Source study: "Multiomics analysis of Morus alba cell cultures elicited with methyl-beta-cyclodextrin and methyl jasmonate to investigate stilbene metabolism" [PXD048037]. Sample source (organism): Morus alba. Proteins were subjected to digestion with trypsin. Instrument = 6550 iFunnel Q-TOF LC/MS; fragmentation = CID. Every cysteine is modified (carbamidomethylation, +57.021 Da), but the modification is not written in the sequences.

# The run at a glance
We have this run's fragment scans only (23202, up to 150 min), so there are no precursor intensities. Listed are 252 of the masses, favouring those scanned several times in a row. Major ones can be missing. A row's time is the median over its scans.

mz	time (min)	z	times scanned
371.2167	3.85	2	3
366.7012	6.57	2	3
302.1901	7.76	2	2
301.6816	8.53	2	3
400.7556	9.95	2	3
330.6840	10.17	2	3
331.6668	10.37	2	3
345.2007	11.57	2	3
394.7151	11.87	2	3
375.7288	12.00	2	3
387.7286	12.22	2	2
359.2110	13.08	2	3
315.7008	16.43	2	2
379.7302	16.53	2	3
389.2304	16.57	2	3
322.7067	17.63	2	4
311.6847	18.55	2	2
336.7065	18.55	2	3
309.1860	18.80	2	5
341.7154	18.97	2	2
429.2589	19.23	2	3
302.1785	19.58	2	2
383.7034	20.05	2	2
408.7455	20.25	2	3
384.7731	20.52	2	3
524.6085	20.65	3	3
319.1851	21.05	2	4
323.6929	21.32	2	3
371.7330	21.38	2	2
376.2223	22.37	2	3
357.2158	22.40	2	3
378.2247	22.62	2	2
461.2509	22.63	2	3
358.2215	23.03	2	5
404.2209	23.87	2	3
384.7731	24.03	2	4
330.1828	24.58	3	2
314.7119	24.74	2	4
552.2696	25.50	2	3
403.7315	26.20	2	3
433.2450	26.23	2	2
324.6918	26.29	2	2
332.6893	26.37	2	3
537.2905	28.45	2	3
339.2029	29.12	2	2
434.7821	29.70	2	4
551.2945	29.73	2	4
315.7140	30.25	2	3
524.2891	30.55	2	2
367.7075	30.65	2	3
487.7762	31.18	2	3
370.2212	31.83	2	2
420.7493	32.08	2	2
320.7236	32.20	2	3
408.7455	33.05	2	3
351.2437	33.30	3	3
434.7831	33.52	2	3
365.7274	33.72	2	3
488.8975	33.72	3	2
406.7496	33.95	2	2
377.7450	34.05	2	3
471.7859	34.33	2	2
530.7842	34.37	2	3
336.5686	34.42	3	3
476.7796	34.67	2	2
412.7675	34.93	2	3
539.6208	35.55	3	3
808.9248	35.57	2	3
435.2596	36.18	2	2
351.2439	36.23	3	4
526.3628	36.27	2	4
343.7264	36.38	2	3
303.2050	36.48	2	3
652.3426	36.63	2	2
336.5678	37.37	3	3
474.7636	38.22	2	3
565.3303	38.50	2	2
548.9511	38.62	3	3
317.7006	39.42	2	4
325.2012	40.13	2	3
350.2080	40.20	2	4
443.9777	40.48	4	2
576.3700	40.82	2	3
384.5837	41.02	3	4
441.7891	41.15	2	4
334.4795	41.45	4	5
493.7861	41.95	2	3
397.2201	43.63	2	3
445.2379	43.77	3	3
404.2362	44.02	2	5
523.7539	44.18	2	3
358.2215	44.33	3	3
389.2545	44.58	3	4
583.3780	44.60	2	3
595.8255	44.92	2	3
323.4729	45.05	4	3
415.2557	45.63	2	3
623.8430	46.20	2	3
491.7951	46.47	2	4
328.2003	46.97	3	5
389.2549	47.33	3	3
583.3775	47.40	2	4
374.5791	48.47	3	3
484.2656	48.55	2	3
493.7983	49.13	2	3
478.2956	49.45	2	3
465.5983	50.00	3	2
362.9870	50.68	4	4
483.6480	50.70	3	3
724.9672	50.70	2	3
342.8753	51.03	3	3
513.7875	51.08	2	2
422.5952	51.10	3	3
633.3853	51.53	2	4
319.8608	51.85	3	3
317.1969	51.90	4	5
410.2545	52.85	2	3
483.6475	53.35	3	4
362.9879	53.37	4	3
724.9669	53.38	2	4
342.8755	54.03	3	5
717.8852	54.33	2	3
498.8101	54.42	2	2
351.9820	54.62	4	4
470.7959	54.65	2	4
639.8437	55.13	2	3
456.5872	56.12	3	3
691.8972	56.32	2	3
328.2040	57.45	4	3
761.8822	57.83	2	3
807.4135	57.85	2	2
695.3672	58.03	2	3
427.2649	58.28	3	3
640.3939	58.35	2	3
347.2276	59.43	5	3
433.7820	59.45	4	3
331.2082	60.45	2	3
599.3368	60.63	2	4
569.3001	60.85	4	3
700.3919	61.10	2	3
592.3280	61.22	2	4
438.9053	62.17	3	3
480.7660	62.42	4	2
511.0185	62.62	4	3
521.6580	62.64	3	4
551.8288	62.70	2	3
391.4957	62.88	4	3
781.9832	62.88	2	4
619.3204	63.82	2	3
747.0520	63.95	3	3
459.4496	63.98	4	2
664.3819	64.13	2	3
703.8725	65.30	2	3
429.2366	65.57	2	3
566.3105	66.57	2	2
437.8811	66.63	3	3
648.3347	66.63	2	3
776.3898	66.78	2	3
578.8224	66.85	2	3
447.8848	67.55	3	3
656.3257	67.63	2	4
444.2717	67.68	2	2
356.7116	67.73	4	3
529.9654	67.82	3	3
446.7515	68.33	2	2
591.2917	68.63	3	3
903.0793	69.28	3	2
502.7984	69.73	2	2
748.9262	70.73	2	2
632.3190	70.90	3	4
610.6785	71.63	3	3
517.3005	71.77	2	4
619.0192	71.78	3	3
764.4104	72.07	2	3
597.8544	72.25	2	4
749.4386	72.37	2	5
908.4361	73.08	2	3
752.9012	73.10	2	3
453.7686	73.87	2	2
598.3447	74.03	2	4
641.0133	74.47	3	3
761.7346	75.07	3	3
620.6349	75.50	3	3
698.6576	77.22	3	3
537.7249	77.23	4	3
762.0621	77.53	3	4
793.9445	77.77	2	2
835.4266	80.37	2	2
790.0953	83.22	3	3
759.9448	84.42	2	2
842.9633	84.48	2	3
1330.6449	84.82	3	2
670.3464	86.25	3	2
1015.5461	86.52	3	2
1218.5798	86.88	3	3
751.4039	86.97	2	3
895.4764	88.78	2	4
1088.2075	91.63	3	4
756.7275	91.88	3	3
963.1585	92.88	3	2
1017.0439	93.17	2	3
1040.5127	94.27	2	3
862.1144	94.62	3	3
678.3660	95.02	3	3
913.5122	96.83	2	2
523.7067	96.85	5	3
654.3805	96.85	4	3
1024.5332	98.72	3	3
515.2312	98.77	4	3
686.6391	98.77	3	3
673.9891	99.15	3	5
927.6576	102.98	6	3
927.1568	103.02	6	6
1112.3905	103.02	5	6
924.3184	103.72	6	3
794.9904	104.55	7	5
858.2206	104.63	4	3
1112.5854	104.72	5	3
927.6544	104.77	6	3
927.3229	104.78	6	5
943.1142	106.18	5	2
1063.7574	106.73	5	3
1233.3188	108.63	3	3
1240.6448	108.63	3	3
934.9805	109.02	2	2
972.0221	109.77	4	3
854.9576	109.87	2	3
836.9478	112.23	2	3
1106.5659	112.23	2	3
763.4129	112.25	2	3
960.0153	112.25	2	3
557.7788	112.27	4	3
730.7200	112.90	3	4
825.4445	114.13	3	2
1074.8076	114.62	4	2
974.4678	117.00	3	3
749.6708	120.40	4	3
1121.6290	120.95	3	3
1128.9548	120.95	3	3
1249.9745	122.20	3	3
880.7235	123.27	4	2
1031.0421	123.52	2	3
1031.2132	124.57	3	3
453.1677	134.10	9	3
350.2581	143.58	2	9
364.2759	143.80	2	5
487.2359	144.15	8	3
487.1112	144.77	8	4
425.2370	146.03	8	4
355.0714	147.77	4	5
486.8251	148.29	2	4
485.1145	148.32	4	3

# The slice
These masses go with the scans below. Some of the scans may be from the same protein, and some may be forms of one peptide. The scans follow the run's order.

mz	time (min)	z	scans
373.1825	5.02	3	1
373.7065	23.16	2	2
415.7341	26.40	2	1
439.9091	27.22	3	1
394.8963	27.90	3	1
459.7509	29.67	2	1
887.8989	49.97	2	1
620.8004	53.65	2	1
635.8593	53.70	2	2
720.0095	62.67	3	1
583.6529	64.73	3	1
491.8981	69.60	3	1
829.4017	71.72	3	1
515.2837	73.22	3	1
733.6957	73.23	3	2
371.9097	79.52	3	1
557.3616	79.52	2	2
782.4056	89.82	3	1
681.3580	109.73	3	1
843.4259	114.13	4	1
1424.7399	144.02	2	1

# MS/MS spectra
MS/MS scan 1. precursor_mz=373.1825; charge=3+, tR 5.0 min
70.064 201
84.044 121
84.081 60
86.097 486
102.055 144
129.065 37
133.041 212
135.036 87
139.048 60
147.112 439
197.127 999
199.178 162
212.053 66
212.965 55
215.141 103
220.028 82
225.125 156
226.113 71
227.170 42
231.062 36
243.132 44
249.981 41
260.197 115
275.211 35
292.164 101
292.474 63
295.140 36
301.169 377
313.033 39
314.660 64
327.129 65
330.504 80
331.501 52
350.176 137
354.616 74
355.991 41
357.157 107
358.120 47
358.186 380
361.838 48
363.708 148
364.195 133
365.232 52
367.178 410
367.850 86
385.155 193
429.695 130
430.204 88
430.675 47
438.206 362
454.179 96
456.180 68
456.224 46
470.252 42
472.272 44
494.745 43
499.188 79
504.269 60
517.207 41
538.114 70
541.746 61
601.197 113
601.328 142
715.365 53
Best candidate: ELCNPNDKK (very strong)
Source protein: Polygalacturonase inhibitor (L484_028058, W9SID6, Morus notabilis)
Marked peaks: 147.112 (y1), 275.211 (y2), 504.269 (y4), 601.328 (y5), 301.169 (y5^2+), 715.365 (y6), 358.186 (y6^2+), 438.206 (y7^2+), 494.745 (y8^2+), 243.132 (b2), 517.207 (b4), 292.164 (y5-H2O^2+), 429.695 (y7-NH3^2+), 225.125 (b2-H2O), 385.155 (b3-H2O), 499.188 (b4-H2O), 102.055 (a1), 215.141 (a2), 367.178 (precursor-H2O^3+), 327.129 (int(PND)), 70.064 (imm. P), 84.044 (imm. E-H2O), 84.081 (imm. K-NH3), 86.097 (imm. L/I), 133.041 (imm. C(cam))

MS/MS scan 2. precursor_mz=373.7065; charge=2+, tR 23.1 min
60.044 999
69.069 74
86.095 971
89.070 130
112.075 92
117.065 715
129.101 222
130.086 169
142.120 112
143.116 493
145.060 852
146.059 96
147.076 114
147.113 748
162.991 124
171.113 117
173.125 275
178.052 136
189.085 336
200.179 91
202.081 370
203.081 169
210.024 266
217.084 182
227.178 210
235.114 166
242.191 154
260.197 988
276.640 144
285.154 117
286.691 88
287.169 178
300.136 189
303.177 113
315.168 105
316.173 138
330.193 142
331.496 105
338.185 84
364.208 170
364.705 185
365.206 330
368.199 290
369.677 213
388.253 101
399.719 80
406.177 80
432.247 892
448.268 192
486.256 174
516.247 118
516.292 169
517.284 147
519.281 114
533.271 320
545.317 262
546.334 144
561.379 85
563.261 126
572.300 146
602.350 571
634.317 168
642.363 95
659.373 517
Best candidate: SGGLGDLK (very strong)
Source protein: thioredoxin-dependent peroxiredoxin (L484_018842, W9S0A5, Morus notabilis)
Marked peaks: 147.113 (y1), 260.197 (y2), 432.247 (y4), 602.350 (y6), 659.373 (y7), 330.193 (y7^2+), 145.060 (b2), 202.081 (b3), 315.168 (b4), 129.101 (y1-H2O), 130.086 (y1-NH3), 60.044 (a1), 117.065 (a2), 287.169 (a4), 364.705 (precursor-H2O^2+), 171.113 (int(GL)), 285.154 (int(GGLG)), 86.095 (imm. L/I)

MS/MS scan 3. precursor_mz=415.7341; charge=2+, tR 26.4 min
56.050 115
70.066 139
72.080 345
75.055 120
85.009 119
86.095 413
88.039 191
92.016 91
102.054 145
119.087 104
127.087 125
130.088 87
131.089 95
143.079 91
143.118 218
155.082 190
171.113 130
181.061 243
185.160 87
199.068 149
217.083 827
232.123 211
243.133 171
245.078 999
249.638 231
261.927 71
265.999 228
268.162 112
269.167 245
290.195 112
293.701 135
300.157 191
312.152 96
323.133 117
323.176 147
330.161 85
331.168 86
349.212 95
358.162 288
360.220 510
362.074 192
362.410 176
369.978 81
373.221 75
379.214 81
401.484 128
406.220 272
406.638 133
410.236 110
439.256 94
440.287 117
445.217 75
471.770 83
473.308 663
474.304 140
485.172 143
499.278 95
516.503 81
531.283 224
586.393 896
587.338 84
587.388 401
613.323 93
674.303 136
Best candidate: DEILAAAK (strong)
Source protein: Probable quinone oxidoreductase (L484_001759, W9RQX7, Morus notabilis)
Marked peaks: 473.308 (y5), 586.393 (y6), 293.701 (y6^2+), 245.078 (b2), 358.162 (b3), 613.323 (b6), 130.088 (y1-NH3), 88.039 (a1), 217.083 (a2), 243.133 (int(EI)), 86.095 (imm. L/I), 102.054 (imm. E)

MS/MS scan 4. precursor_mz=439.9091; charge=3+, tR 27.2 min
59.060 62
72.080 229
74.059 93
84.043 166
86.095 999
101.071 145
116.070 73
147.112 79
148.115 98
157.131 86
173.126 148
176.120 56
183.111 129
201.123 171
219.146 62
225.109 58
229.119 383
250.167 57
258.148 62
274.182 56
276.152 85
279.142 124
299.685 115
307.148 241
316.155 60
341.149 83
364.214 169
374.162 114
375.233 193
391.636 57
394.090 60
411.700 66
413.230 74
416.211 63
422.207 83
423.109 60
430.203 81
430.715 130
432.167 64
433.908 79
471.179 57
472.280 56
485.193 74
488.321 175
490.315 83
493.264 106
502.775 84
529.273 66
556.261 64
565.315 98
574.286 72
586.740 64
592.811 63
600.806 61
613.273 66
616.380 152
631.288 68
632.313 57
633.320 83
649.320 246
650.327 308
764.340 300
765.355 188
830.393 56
Best candidate: VTNTGTGAQLTVR (very strong)
Source protein: Wound-induced protein WIN2 (L484_024571, W9RI60, Morus notabilis)
Marked peaks: 375.233 (y3), 488.321 (y4), 616.380 (y5), 201.123 (b2), 416.211 (b4), 574.286 (b6), 830.393 (b9), 299.685 (y5-H2O^2+), 364.214 (y7-NH3^2+), 183.111 (b2-H2O), 173.126 (a2), 433.908 (precursor-H2O^3+), 72.080 (imm. V), 74.059 (imm. T), 86.095 (imm. L/I), 101.071 (imm. Q)

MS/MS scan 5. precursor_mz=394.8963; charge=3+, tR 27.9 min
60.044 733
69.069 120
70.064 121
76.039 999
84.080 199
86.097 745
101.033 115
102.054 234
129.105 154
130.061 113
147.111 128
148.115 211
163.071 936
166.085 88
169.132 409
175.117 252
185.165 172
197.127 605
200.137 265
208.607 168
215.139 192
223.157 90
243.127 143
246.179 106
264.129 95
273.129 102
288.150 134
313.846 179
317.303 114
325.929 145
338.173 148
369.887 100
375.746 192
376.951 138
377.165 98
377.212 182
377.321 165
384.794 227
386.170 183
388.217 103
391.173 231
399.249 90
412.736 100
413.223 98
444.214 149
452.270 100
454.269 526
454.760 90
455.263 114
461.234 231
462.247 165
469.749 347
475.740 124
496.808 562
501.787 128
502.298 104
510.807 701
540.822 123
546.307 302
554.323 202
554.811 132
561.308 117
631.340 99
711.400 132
Best candidate: KPEVKPVEISG (strong)
Source protein: Uncharacterized protein (L484_000338, W9T1P1, Morus notabilis)
Marked peaks: 76.039 (y1), 163.071 (y2), 454.269 (b4), 510.807 (b9^2+), 554.323 (b10^2+), 711.400 (y7-H2O), 338.173 (b3-NH3), 502.298 (b9-NH3^2+), 60.044 (imm. S), 70.064 (imm. P), 84.080 (imm. K-NH3), 86.097 (imm. L/I), 102.054 (imm. E)

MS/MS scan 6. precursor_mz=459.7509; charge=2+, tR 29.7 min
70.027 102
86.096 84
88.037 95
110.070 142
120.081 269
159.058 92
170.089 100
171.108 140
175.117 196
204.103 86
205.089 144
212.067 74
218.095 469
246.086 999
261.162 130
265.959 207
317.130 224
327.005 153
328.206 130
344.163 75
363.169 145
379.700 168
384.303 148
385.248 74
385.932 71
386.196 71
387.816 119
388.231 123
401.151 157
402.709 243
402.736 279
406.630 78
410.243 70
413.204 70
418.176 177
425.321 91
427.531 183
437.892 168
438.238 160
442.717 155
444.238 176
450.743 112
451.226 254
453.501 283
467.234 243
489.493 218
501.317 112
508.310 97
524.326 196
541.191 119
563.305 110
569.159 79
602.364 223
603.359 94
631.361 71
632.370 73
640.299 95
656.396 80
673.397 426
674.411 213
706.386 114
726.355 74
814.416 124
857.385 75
Best candidate: NMATLGGVR (strong)
Source protein: Cysteine proteinase inhibitor (L484_024003, W9RNY7, Morus notabilis)
Marked peaks: 175.117 (y1), 388.231 (y4), 501.317 (y5), 602.364 (y6), 673.397 (y7), 246.086 (b2), 317.130 (b3), 418.176 (b4), 401.151 (b4-NH3), 726.355 (b8-H2O), 218.095 (a2), 450.743 (precursor-H2O^2+), 451.226 (precursor-NH3^2+), 86.096 (imm. L/I)

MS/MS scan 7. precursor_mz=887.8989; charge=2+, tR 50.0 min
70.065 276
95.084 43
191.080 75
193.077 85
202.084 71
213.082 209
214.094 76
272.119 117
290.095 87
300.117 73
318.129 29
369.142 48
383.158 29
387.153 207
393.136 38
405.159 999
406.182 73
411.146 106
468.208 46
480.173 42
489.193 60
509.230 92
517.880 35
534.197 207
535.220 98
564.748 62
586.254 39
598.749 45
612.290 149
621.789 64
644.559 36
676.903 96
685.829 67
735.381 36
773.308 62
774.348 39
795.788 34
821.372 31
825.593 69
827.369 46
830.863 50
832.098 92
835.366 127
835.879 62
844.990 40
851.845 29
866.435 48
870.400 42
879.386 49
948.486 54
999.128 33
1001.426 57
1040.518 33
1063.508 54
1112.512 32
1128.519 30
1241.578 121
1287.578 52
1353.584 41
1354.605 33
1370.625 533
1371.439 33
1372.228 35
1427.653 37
Best candidate: NSEGTFHLNQIEPDSS (very strong)
Source protein: Cysteine proteinase inhibitor (L484_024003, W9RNY7, Morus notabilis)
Marked peaks: 193.077 (y2), 405.159 (y4), 534.197 (y5), 830.863 (y15^2+), 202.084 (b2), 489.193 (b5), 773.308 (b7), 1128.519 (b10), 564.748 (b10^2+), 1241.578 (b11), 1370.625 (b12), 685.829 (b12^2+), 835.366 (b15^2+), 290.095 (y3-H2O), 387.153 (y4-H2O), 1427.653 (y13-NH3), 612.290 (b11-H2O^2+), 1353.584 (b12-NH3), 879.386 (precursor-NH3^2+), 300.117 (int(PDS)), 70.065 (imm. P)

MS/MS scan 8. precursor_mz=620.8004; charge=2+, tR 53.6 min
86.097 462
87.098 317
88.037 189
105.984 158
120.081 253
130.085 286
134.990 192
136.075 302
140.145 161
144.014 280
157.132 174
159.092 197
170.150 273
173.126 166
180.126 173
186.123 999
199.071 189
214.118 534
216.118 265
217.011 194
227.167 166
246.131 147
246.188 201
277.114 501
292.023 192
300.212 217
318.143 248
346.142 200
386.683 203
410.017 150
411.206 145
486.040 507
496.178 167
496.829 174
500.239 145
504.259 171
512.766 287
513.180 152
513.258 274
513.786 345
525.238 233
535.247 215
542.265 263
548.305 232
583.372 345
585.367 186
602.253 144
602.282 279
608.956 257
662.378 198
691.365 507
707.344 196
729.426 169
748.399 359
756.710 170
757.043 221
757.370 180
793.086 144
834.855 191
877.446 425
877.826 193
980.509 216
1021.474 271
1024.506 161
Best candidate: DTFEGSLACLK (strong)
Source protein: Probable quinone oxidoreductase (L484_001759, W9RQX7, Morus notabilis)
Marked peaks: 748.399 (y7), 877.446 (y8), 1024.506 (y9), 512.766 (y9^2+), 130.085 (y1-NH3), 199.071 (b2-H2O), 346.142 (b3-H2O), 86.097 (imm. L/I), 120.081 (imm. F)

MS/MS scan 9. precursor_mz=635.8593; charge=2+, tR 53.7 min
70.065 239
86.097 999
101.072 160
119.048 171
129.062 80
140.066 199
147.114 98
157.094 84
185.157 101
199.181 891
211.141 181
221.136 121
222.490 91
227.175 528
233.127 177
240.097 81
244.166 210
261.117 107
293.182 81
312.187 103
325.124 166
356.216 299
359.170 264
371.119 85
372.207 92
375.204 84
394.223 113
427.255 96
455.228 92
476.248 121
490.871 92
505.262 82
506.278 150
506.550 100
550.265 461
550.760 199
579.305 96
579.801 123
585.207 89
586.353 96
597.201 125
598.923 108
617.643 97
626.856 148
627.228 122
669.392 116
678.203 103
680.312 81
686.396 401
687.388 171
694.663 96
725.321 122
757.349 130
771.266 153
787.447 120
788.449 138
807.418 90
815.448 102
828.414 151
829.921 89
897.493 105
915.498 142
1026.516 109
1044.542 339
Best candidate: ILEQTPLTMPK (very strong)
Source protein: SHSP domain-containing protein (L484_016474, W9QR81, Morus notabilis)
Marked peaks: 147.114 (y1), 244.166 (y2), 375.204 (y3), 476.248 (y4), 686.396 (y6), 787.447 (y7), 394.223 (y7^2+), 915.498 (y8), 1044.542 (y9), 579.305 (y10^2+), 227.175 (b2), 356.216 (b3), 897.493 (y8-H2O), 1026.516 (y9-H2O), 199.181 (a2), 626.856 (precursor-H2O^2+), 70.065 (imm. P), 86.097 (imm. L/I), 101.072 (imm. Q)

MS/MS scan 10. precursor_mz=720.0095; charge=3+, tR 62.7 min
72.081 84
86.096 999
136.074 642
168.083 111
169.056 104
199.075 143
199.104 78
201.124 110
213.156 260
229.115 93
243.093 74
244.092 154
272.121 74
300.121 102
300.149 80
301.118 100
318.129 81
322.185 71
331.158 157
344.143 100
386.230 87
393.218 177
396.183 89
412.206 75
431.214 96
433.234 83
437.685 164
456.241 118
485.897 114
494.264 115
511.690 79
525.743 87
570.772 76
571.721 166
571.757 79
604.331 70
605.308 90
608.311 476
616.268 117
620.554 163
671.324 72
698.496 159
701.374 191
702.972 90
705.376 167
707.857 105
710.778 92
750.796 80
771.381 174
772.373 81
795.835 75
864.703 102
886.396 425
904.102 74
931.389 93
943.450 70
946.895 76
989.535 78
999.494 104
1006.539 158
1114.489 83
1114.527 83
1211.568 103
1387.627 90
Best candidate: IVDQCSNGGLDLDYNTAFR (strong)
Source protein: Wound-induced protein WIN2 (L484_024571, W9RI60, Morus notabilis)
Marked peaks: 322.185 (y2), 393.218 (y3), 494.264 (y4), 608.311 (y5), 771.381 (y6), 886.396 (y7), 999.494 (y8), 1114.527 (y9), 671.324 (y12^2+), 213.156 (b2), 456.241 (b4), 616.268 (b5), 931.389 (b9), 1387.627 (b13), 605.308 (y10-H2O^2+), 229.115 (int(LD)), 244.092 (int(DQ)), 344.143 (int(DLD)), 72.081 (imm. V), 86.096 (imm. L/I), 136.074 (imm. Y)
Apparently also in the isolation window: DTTISTLATEVTGK/2 at m/z 718.88, with 318.129 (b3), 431.214 (b4), 705.376 (y7), 1006.539 (y10)

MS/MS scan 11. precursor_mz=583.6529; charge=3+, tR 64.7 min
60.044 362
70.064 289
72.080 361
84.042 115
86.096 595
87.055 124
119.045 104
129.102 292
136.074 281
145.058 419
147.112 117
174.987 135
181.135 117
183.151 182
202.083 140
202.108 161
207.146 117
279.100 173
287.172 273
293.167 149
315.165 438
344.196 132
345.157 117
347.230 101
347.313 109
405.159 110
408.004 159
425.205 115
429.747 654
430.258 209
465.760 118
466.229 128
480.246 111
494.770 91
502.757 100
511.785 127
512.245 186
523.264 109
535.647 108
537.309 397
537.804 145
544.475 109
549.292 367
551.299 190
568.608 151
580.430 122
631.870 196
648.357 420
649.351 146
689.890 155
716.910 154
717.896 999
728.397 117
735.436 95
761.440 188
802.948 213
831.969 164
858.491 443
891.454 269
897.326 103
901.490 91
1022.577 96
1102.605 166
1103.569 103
Against scan 2, the neutral mass is about 1002.54 Da heavier. Shared peaks include that scan's b2, b3, b4 and y1.
Best candidate: SGGLGDLKYPLVSDVTK (very strong)
Source protein: thioredoxin-dependent peroxiredoxin (L484_018842, W9S0A5, Morus notabilis)
Marked peaks: 147.112 (y1), 347.230 (y3), 549.292 (y5), 648.357 (y6), 761.440 (y7), 858.491 (y8), 429.747 (y8^2+), 631.870 (y11^2+), 717.896 (y13^2+), 802.948 (y15^2+), 145.058 (b2), 202.083 (b3), 315.165 (b4), 728.397 (b8), 891.454 (b9), 551.299 (b11^2+), 129.102 (y1-H2O), 60.044 (a1), 287.172 (a4), 70.064 (imm. P), 72.080 (imm. V), 86.096 (imm. L/I), 136.074 (imm. Y)

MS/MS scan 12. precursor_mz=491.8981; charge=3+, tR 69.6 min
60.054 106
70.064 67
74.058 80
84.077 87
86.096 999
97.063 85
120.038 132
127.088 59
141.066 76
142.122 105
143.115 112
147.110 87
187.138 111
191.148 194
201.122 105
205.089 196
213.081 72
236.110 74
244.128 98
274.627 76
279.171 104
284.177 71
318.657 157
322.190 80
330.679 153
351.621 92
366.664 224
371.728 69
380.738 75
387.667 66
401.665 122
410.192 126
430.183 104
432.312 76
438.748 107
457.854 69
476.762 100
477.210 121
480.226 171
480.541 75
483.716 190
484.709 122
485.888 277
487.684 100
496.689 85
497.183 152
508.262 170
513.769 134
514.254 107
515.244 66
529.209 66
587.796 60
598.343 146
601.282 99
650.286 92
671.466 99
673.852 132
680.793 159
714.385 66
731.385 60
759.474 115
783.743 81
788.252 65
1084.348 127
Best candidate: no peptide assigned

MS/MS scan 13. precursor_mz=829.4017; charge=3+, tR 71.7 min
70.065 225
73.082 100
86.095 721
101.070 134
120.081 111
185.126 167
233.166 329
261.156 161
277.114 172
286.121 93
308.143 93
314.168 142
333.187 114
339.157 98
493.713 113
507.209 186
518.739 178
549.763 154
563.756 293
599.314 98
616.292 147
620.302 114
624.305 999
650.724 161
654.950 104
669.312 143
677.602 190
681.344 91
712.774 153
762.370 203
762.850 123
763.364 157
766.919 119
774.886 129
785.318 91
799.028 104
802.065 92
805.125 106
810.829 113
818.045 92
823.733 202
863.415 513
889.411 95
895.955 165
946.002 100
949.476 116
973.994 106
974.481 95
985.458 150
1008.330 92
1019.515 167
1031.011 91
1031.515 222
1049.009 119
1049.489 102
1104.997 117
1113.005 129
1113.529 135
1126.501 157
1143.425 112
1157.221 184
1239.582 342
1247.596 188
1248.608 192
Best candidate: IFEQAQNCLLPMGVTSENVASR + a sodium ion in place of a proton (+21.982 Da) (site open) (weak)
Source protein: acetyl-CoA C-acyltransferase (L484_017921, W9RJR4, Morus notabilis), if the peptide is right
Marked peaks: 333.187 (y3), 762.370 (y7), 863.415 (y8), 1019.515 (y10), 1247.596 (y12), 624.305 (y12^2+), 973.994 (y18^2+), 1113.529 (y20^2+), 261.156 (b2), 1126.501 (b9), 1239.582 (b10), 1104.997 (y20-NH3^2+), 233.166 (a2), 823.733 (precursor-NH3^3+), 286.121 (int(PMG)), 70.065 (imm. P), 86.095 (imm. L/I), 101.070 (imm. Q), 120.081 (imm. F), 1248.608 (y12 isotope)

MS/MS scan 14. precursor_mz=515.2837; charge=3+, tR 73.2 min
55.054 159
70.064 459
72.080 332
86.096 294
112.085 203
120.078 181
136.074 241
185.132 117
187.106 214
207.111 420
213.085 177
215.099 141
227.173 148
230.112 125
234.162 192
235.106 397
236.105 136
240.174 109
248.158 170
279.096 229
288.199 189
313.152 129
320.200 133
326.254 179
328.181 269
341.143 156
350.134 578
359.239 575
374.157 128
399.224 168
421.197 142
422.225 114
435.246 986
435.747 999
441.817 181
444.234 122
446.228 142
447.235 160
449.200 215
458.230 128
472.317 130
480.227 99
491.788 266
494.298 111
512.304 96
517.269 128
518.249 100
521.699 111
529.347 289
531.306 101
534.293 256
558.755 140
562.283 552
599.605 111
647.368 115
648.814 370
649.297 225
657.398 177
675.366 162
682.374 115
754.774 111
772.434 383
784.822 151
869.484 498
Best candidate: AYDVLIPDQGIALR (strong)
Source protein: thioredoxin-dependent peroxiredoxin (L484_018842, W9S0A5, Morus notabilis)
Marked peaks: 288.199 (y2), 359.239 (y3), 472.317 (y4), 529.347 (y5), 657.398 (y6), 869.484 (y8), 435.246 (y8^2+), 491.788 (y9^2+), 235.106 (b2), 350.134 (b3), 449.200 (b4), 562.283 (b5), 675.366 (b6), 772.434 (b7), 207.111 (a2), 534.293 (a5), 213.085 (int(PD)), 227.173 (int(LI)), 279.096 (int(YD)), 341.143 (int(PDQ)), 70.064 (imm. P), 72.080 (imm. V), 86.096 (imm. L/I), 112.085 (imm. R-NH3), 136.074 (imm. Y), 435.747 (y8^2+ isotope)

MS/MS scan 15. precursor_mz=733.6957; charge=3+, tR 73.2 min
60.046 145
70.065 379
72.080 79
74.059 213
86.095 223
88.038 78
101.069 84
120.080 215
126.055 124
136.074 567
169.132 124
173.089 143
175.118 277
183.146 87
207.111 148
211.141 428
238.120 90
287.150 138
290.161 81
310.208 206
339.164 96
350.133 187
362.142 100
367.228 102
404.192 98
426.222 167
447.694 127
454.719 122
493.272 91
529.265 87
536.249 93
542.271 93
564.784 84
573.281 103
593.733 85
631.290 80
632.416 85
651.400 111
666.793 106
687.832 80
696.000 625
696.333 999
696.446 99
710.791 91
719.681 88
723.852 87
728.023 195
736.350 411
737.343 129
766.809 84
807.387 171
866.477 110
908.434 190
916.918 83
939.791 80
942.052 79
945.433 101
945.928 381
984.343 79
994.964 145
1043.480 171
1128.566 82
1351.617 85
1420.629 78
Best candidate: IPVGGNLQSFDYTAYFHNR (very strong)
Source protein: Polygalacturonase inhibitor (L484_028058, W9SID6, Morus notabilis)
Marked peaks: 175.118 (y1), 426.222 (y3), 573.281 (y4), 287.150 (y4^2+), 736.350 (y5), 807.387 (y6), 404.192 (y6^2+), 908.434 (y7), 454.719 (y7^2+), 536.249 (y8^2+), 1420.629 (y11), 916.918 (y15^2+), 945.433 (y16^2+), 994.964 (y17^2+), 1043.480 (y18^2+), 211.141 (b2), 310.208 (b3), 367.228 (b4), 866.477 (b9), 1128.566 (b11), 183.146 (a2), 728.023 (precursor-NH3^3+), 350.133 (int(SFD)), 70.065 (imm. P), 72.080 (imm. V), 74.059 (imm. T), 86.095 (imm. L/I), 88.038 (imm. D), 101.069 (imm. Q), 120.080 (imm. F), 136.074 (imm. Y)

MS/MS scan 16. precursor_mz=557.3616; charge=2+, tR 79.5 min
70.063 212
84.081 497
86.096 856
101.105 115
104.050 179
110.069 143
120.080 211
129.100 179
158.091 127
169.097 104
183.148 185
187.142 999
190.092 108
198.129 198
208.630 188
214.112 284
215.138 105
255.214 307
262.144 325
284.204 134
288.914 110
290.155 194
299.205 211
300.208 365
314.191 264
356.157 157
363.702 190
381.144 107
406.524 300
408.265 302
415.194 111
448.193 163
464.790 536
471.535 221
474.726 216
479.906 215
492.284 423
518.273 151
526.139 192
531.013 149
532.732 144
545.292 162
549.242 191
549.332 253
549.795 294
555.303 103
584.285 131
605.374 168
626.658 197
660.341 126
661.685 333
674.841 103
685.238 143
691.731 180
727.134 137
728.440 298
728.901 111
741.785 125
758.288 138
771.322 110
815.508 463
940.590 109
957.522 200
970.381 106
Best candidate: KGLPILGIFR (strong)
Source protein: acetyl-CoA C-acyltransferase (L484_017921, W9RJR4, Morus notabilis)
Marked peaks: 492.284 (y4), 605.374 (y5), 815.508 (y7), 299.205 (b3), 158.091 (y1-NH3), 169.097 (b2-NH3), 101.105 (a1), 70.063 (imm. P), 84.081 (imm. K-NH3), 86.096 (imm. L/I), 120.080 (imm. F)

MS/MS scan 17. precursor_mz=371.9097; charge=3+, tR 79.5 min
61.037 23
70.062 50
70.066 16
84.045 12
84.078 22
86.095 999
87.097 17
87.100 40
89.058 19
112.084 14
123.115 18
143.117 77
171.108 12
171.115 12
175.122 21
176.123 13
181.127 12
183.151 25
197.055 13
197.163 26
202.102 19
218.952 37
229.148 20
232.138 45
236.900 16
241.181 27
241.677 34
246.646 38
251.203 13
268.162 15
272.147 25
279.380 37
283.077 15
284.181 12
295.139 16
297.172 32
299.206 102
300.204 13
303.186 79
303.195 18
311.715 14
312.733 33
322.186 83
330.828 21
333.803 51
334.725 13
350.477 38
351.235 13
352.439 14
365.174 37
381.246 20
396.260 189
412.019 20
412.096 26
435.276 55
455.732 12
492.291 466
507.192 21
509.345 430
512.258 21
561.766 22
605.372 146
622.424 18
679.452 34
Same neutral mass as scan 16, at another charge and at about the same time. The peaks in common include that scan's b3, y4 and y5.
Best candidate: KGLPILGIFR (very strong)
Source protein: acetyl-CoA C-acyltransferase (L484_017921, W9RJR4, Morus notabilis)
Marked peaks: 175.122 (y1), 322.186 (y2), 435.276 (y3), 492.291 (y4), 246.646 (y4^2+), 605.372 (y5), 303.195 (y5^2+), 299.206 (b3), 396.260 (b4), 509.345 (b5), 622.424 (b6), 311.715 (b6^2+), 679.452 (b7), 381.246 (int(GLPI)), 70.066 (imm. P), 86.095 (imm. L/I), 87.100 (imm. L/I isotope)

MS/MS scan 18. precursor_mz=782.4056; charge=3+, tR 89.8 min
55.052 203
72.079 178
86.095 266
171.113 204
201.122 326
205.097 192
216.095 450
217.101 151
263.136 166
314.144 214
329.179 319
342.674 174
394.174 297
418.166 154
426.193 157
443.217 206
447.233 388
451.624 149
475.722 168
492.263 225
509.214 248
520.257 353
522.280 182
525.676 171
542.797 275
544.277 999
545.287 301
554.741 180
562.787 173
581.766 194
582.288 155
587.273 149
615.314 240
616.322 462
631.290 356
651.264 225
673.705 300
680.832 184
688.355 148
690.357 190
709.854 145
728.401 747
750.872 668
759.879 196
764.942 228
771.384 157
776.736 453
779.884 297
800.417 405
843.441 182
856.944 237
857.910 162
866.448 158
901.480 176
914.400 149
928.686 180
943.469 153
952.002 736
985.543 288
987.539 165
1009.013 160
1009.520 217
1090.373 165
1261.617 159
Best candidate: TNLNPSEVGDIVVGTVLAPGSQR + a sodium ion in place of a proton (+21.982 Da) (site open) (weak)
Source protein: acetyl-CoA C-acyltransferase (L484_017921, W9RJR4, Morus notabilis), if the peptide is right
Marked peaks: 447.233 (y4), 544.277 (y5), 615.314 (y6), 728.401 (y7), 985.543 (y10), 542.797 (y11^2+), 952.002 (y19^2+), 1009.013 (y20^2+), 216.095 (b2), 329.179 (b3), 443.217 (b4), 1261.617 (b12), 943.469 (y19-NH3^2+), 426.193 (b4-NH3), 776.736 (precursor-NH3^3+), 72.079 (imm. V), 86.095 (imm. L/I), 217.101 (b2 isotope), 1009.520 (y20^2+ isotope)

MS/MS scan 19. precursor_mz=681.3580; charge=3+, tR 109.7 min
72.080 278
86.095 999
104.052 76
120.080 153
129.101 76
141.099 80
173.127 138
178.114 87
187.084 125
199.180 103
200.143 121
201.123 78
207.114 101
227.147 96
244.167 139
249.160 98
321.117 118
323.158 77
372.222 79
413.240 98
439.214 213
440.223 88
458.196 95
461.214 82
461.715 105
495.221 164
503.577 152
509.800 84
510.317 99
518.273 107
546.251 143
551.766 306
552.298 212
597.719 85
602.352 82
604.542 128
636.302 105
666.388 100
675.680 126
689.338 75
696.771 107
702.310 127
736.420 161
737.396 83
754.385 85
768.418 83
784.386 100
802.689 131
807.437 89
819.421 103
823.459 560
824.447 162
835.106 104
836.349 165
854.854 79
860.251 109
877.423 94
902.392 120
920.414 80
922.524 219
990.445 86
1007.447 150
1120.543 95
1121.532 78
Best candidate: no reliable match

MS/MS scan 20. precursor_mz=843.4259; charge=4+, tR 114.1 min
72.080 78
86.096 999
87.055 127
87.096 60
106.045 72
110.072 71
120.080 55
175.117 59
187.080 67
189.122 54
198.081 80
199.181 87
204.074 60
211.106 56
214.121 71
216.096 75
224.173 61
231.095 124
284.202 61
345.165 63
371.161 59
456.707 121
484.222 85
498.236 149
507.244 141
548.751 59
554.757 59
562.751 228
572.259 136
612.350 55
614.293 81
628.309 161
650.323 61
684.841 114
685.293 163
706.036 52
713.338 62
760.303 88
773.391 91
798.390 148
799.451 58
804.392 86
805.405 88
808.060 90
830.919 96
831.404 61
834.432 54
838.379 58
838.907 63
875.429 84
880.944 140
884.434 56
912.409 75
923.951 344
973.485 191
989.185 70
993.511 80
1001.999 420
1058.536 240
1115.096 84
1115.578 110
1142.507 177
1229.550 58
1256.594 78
Best candidate: HEEFAALNTEILGVSVDSVFSHLAWVQTDR (strong)
Source protein: thioredoxin-dependent peroxiredoxin (L484_018842, W9S0A5, Morus notabilis)
Marked peaks: 175.117 (y1), 804.392 (y6), 875.429 (y7), 773.391 (y13^2+), 830.919 (y14^2+), 923.951 (y16^2+), 973.485 (y17^2+), 1001.999 (y18^2+), 1058.536 (y19^2+), 706.036 (y19^3+), 1115.096 (y20^2+), 685.293 (b6), 798.390 (b7), 912.409 (b8), 456.707 (b8^2+), 507.244 (b9^2+), 1142.507 (b10), 628.309 (b11^2+), 684.841 (b12^2+), 498.236 (b9-H2O^2+), 562.751 (b10-H2O^2+), 838.907 (precursor-H2O^4+), 216.096 (int(NT)), 231.095 (int(TE)), 72.080 (imm. V), 86.096 (imm. L/I), 87.055 (imm. N), 110.072 (imm. H), 120.080 (imm. F)

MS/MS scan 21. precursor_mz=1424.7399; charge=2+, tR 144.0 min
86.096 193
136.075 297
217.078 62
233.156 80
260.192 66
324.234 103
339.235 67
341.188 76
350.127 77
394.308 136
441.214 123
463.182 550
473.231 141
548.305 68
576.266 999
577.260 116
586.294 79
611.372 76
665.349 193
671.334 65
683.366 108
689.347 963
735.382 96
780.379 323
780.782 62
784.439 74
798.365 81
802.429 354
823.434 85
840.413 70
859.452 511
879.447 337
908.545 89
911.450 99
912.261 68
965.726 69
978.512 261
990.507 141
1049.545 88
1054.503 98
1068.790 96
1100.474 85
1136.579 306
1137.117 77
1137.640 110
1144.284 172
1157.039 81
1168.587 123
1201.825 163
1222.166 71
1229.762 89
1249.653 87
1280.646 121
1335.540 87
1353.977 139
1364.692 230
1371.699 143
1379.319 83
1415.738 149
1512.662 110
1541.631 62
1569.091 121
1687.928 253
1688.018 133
Best candidate: (+42.01)-AYEGILLGMGNPLLDISAVVDEEFLK (very strong)
Source protein: Adenosine kinase (L484_013051, W9SI26, Morus notabilis)
Marked peaks: 665.349 (y5), 780.379 (y6), 879.447 (y7), 978.512 (y8), 1049.545 (y9), 1136.579 (y10), 1249.653 (y11), 1364.692 (y12), 1687.928 (y15), 1137.117 (y21^2+), 1222.166 (y23^2+), 463.182 (b4), 576.266 (b5), 689.347 (b6), 802.429 (b7), 859.452 (b8), 990.507 (b9), 1371.699 (b13), 671.334 (b6-H2O), 784.439 (b7-H2O), 1415.738 (precursor-H2O^2+), 86.096 (imm. L/I), 136.075 (imm. Y)

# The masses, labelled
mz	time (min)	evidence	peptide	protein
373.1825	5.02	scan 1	ELCNPNDKK	Polygalacturonase inhibitor (W9SID6)
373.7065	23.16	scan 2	SGGLGDLK	thioredoxin-dependent peroxiredoxin (W9S0A5)
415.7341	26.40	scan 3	DEILAAAK	Probable quinone oxidoreductase (W9RQX7)
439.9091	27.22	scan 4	VTNTGTGAQLTVR	Wound-induced protein WIN2 (W9RI60)
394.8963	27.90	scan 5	KPEVKPVEISG	Uncharacterized protein (W9T1P1)
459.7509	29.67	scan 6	NMATLGGVR	Cysteine proteinase inhibitor (W9RNY7)
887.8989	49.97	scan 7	NSEGTFHLNQIEPDSS	Cysteine proteinase inhibitor (W9RNY7)
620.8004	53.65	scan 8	DTFEGSLACLK	Probable quinone oxidoreductase (W9RQX7)
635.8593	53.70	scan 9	ILEQTPLTMPK	SHSP domain-containing protein (W9QR81)
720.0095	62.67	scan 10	IVDQCSNGGLDLDYNTAFR	Wound-induced protein WIN2 (W9RI60)
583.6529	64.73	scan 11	SGGLGDLKYPLVSDVTK	thioredoxin-dependent peroxiredoxin (W9S0A5)
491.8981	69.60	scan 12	unassigned	-
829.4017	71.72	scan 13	IFEQAQNCLLPMGVTSENVASR with a sodium ion in place of a proton (+21.982 Da) (unlocalised) (only a guess)	acetyl-CoA C-acyltransferase (W9RJR4), if the peptide is right
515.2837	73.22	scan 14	AYDVLIPDQGIALR	thioredoxin-dependent peroxiredoxin (W9S0A5)
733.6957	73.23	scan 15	IPVGGNLQSFDYTAYFHNR	Polygalacturonase inhibitor (W9SID6)
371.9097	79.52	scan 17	KGLPILGIFR	acetyl-CoA C-acyltransferase (W9RJR4)
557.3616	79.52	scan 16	KGLPILGIFR	acetyl-CoA C-acyltransferase (W9RJR4)
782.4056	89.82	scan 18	TNLNPSEVGDIVVGTVLAPGSQR and a sodium ion in place of a proton (+21.982 Da), position not fixed by the fragments (only a guess)	acetyl-CoA C-acyltransferase (W9RJR4), if the peptide is right
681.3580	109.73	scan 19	unassigned	-
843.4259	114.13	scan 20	HEEFAALNTEILGVSVDSVFSHLAWVQTDR	thioredoxin-dependent peroxiredoxin (W9S0A5)
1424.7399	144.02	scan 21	(+42.01)-AYEGILLGMGNPLLDISAVVDEEFLK	Adenosine kinase (W9SI26)

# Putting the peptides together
- Scans 1 and 15: 2 peptides of Polygalacturonase inhibitor (L484_028058, W9SID6, Morus notabilis). These scans cover residues 26-34 and 304-322 of its 333 residues.
- Scans 2, 11, 14 and 20: 4 peptides of thioredoxin-dependent peroxiredoxin (L484_018842, W9S0A5, Morus notabilis). These scans cover residues 127-156, 158-174 and 179-192 of its 263 residues.
- Scans 3 and 8: 2 peptides of Probable quinone oxidoreductase (L484_001759, W9RQX7, Morus notabilis). These scans cover residues 471-481 and 524-531 of its 575 residues.
- Scans 4 and 10: 2 peptides of Wound-induced protein WIN2 (L484_024571, W9RI60, Morus notabilis). These scans cover residues 139-170 of its 207 residues.
- Scans 6 and 7: 2 peptides of Cysteine proteinase inhibitor (L484_024003, W9RNY7, Morus notabilis). These scans cover residues 35-43 and 224-239 of its 239 residues.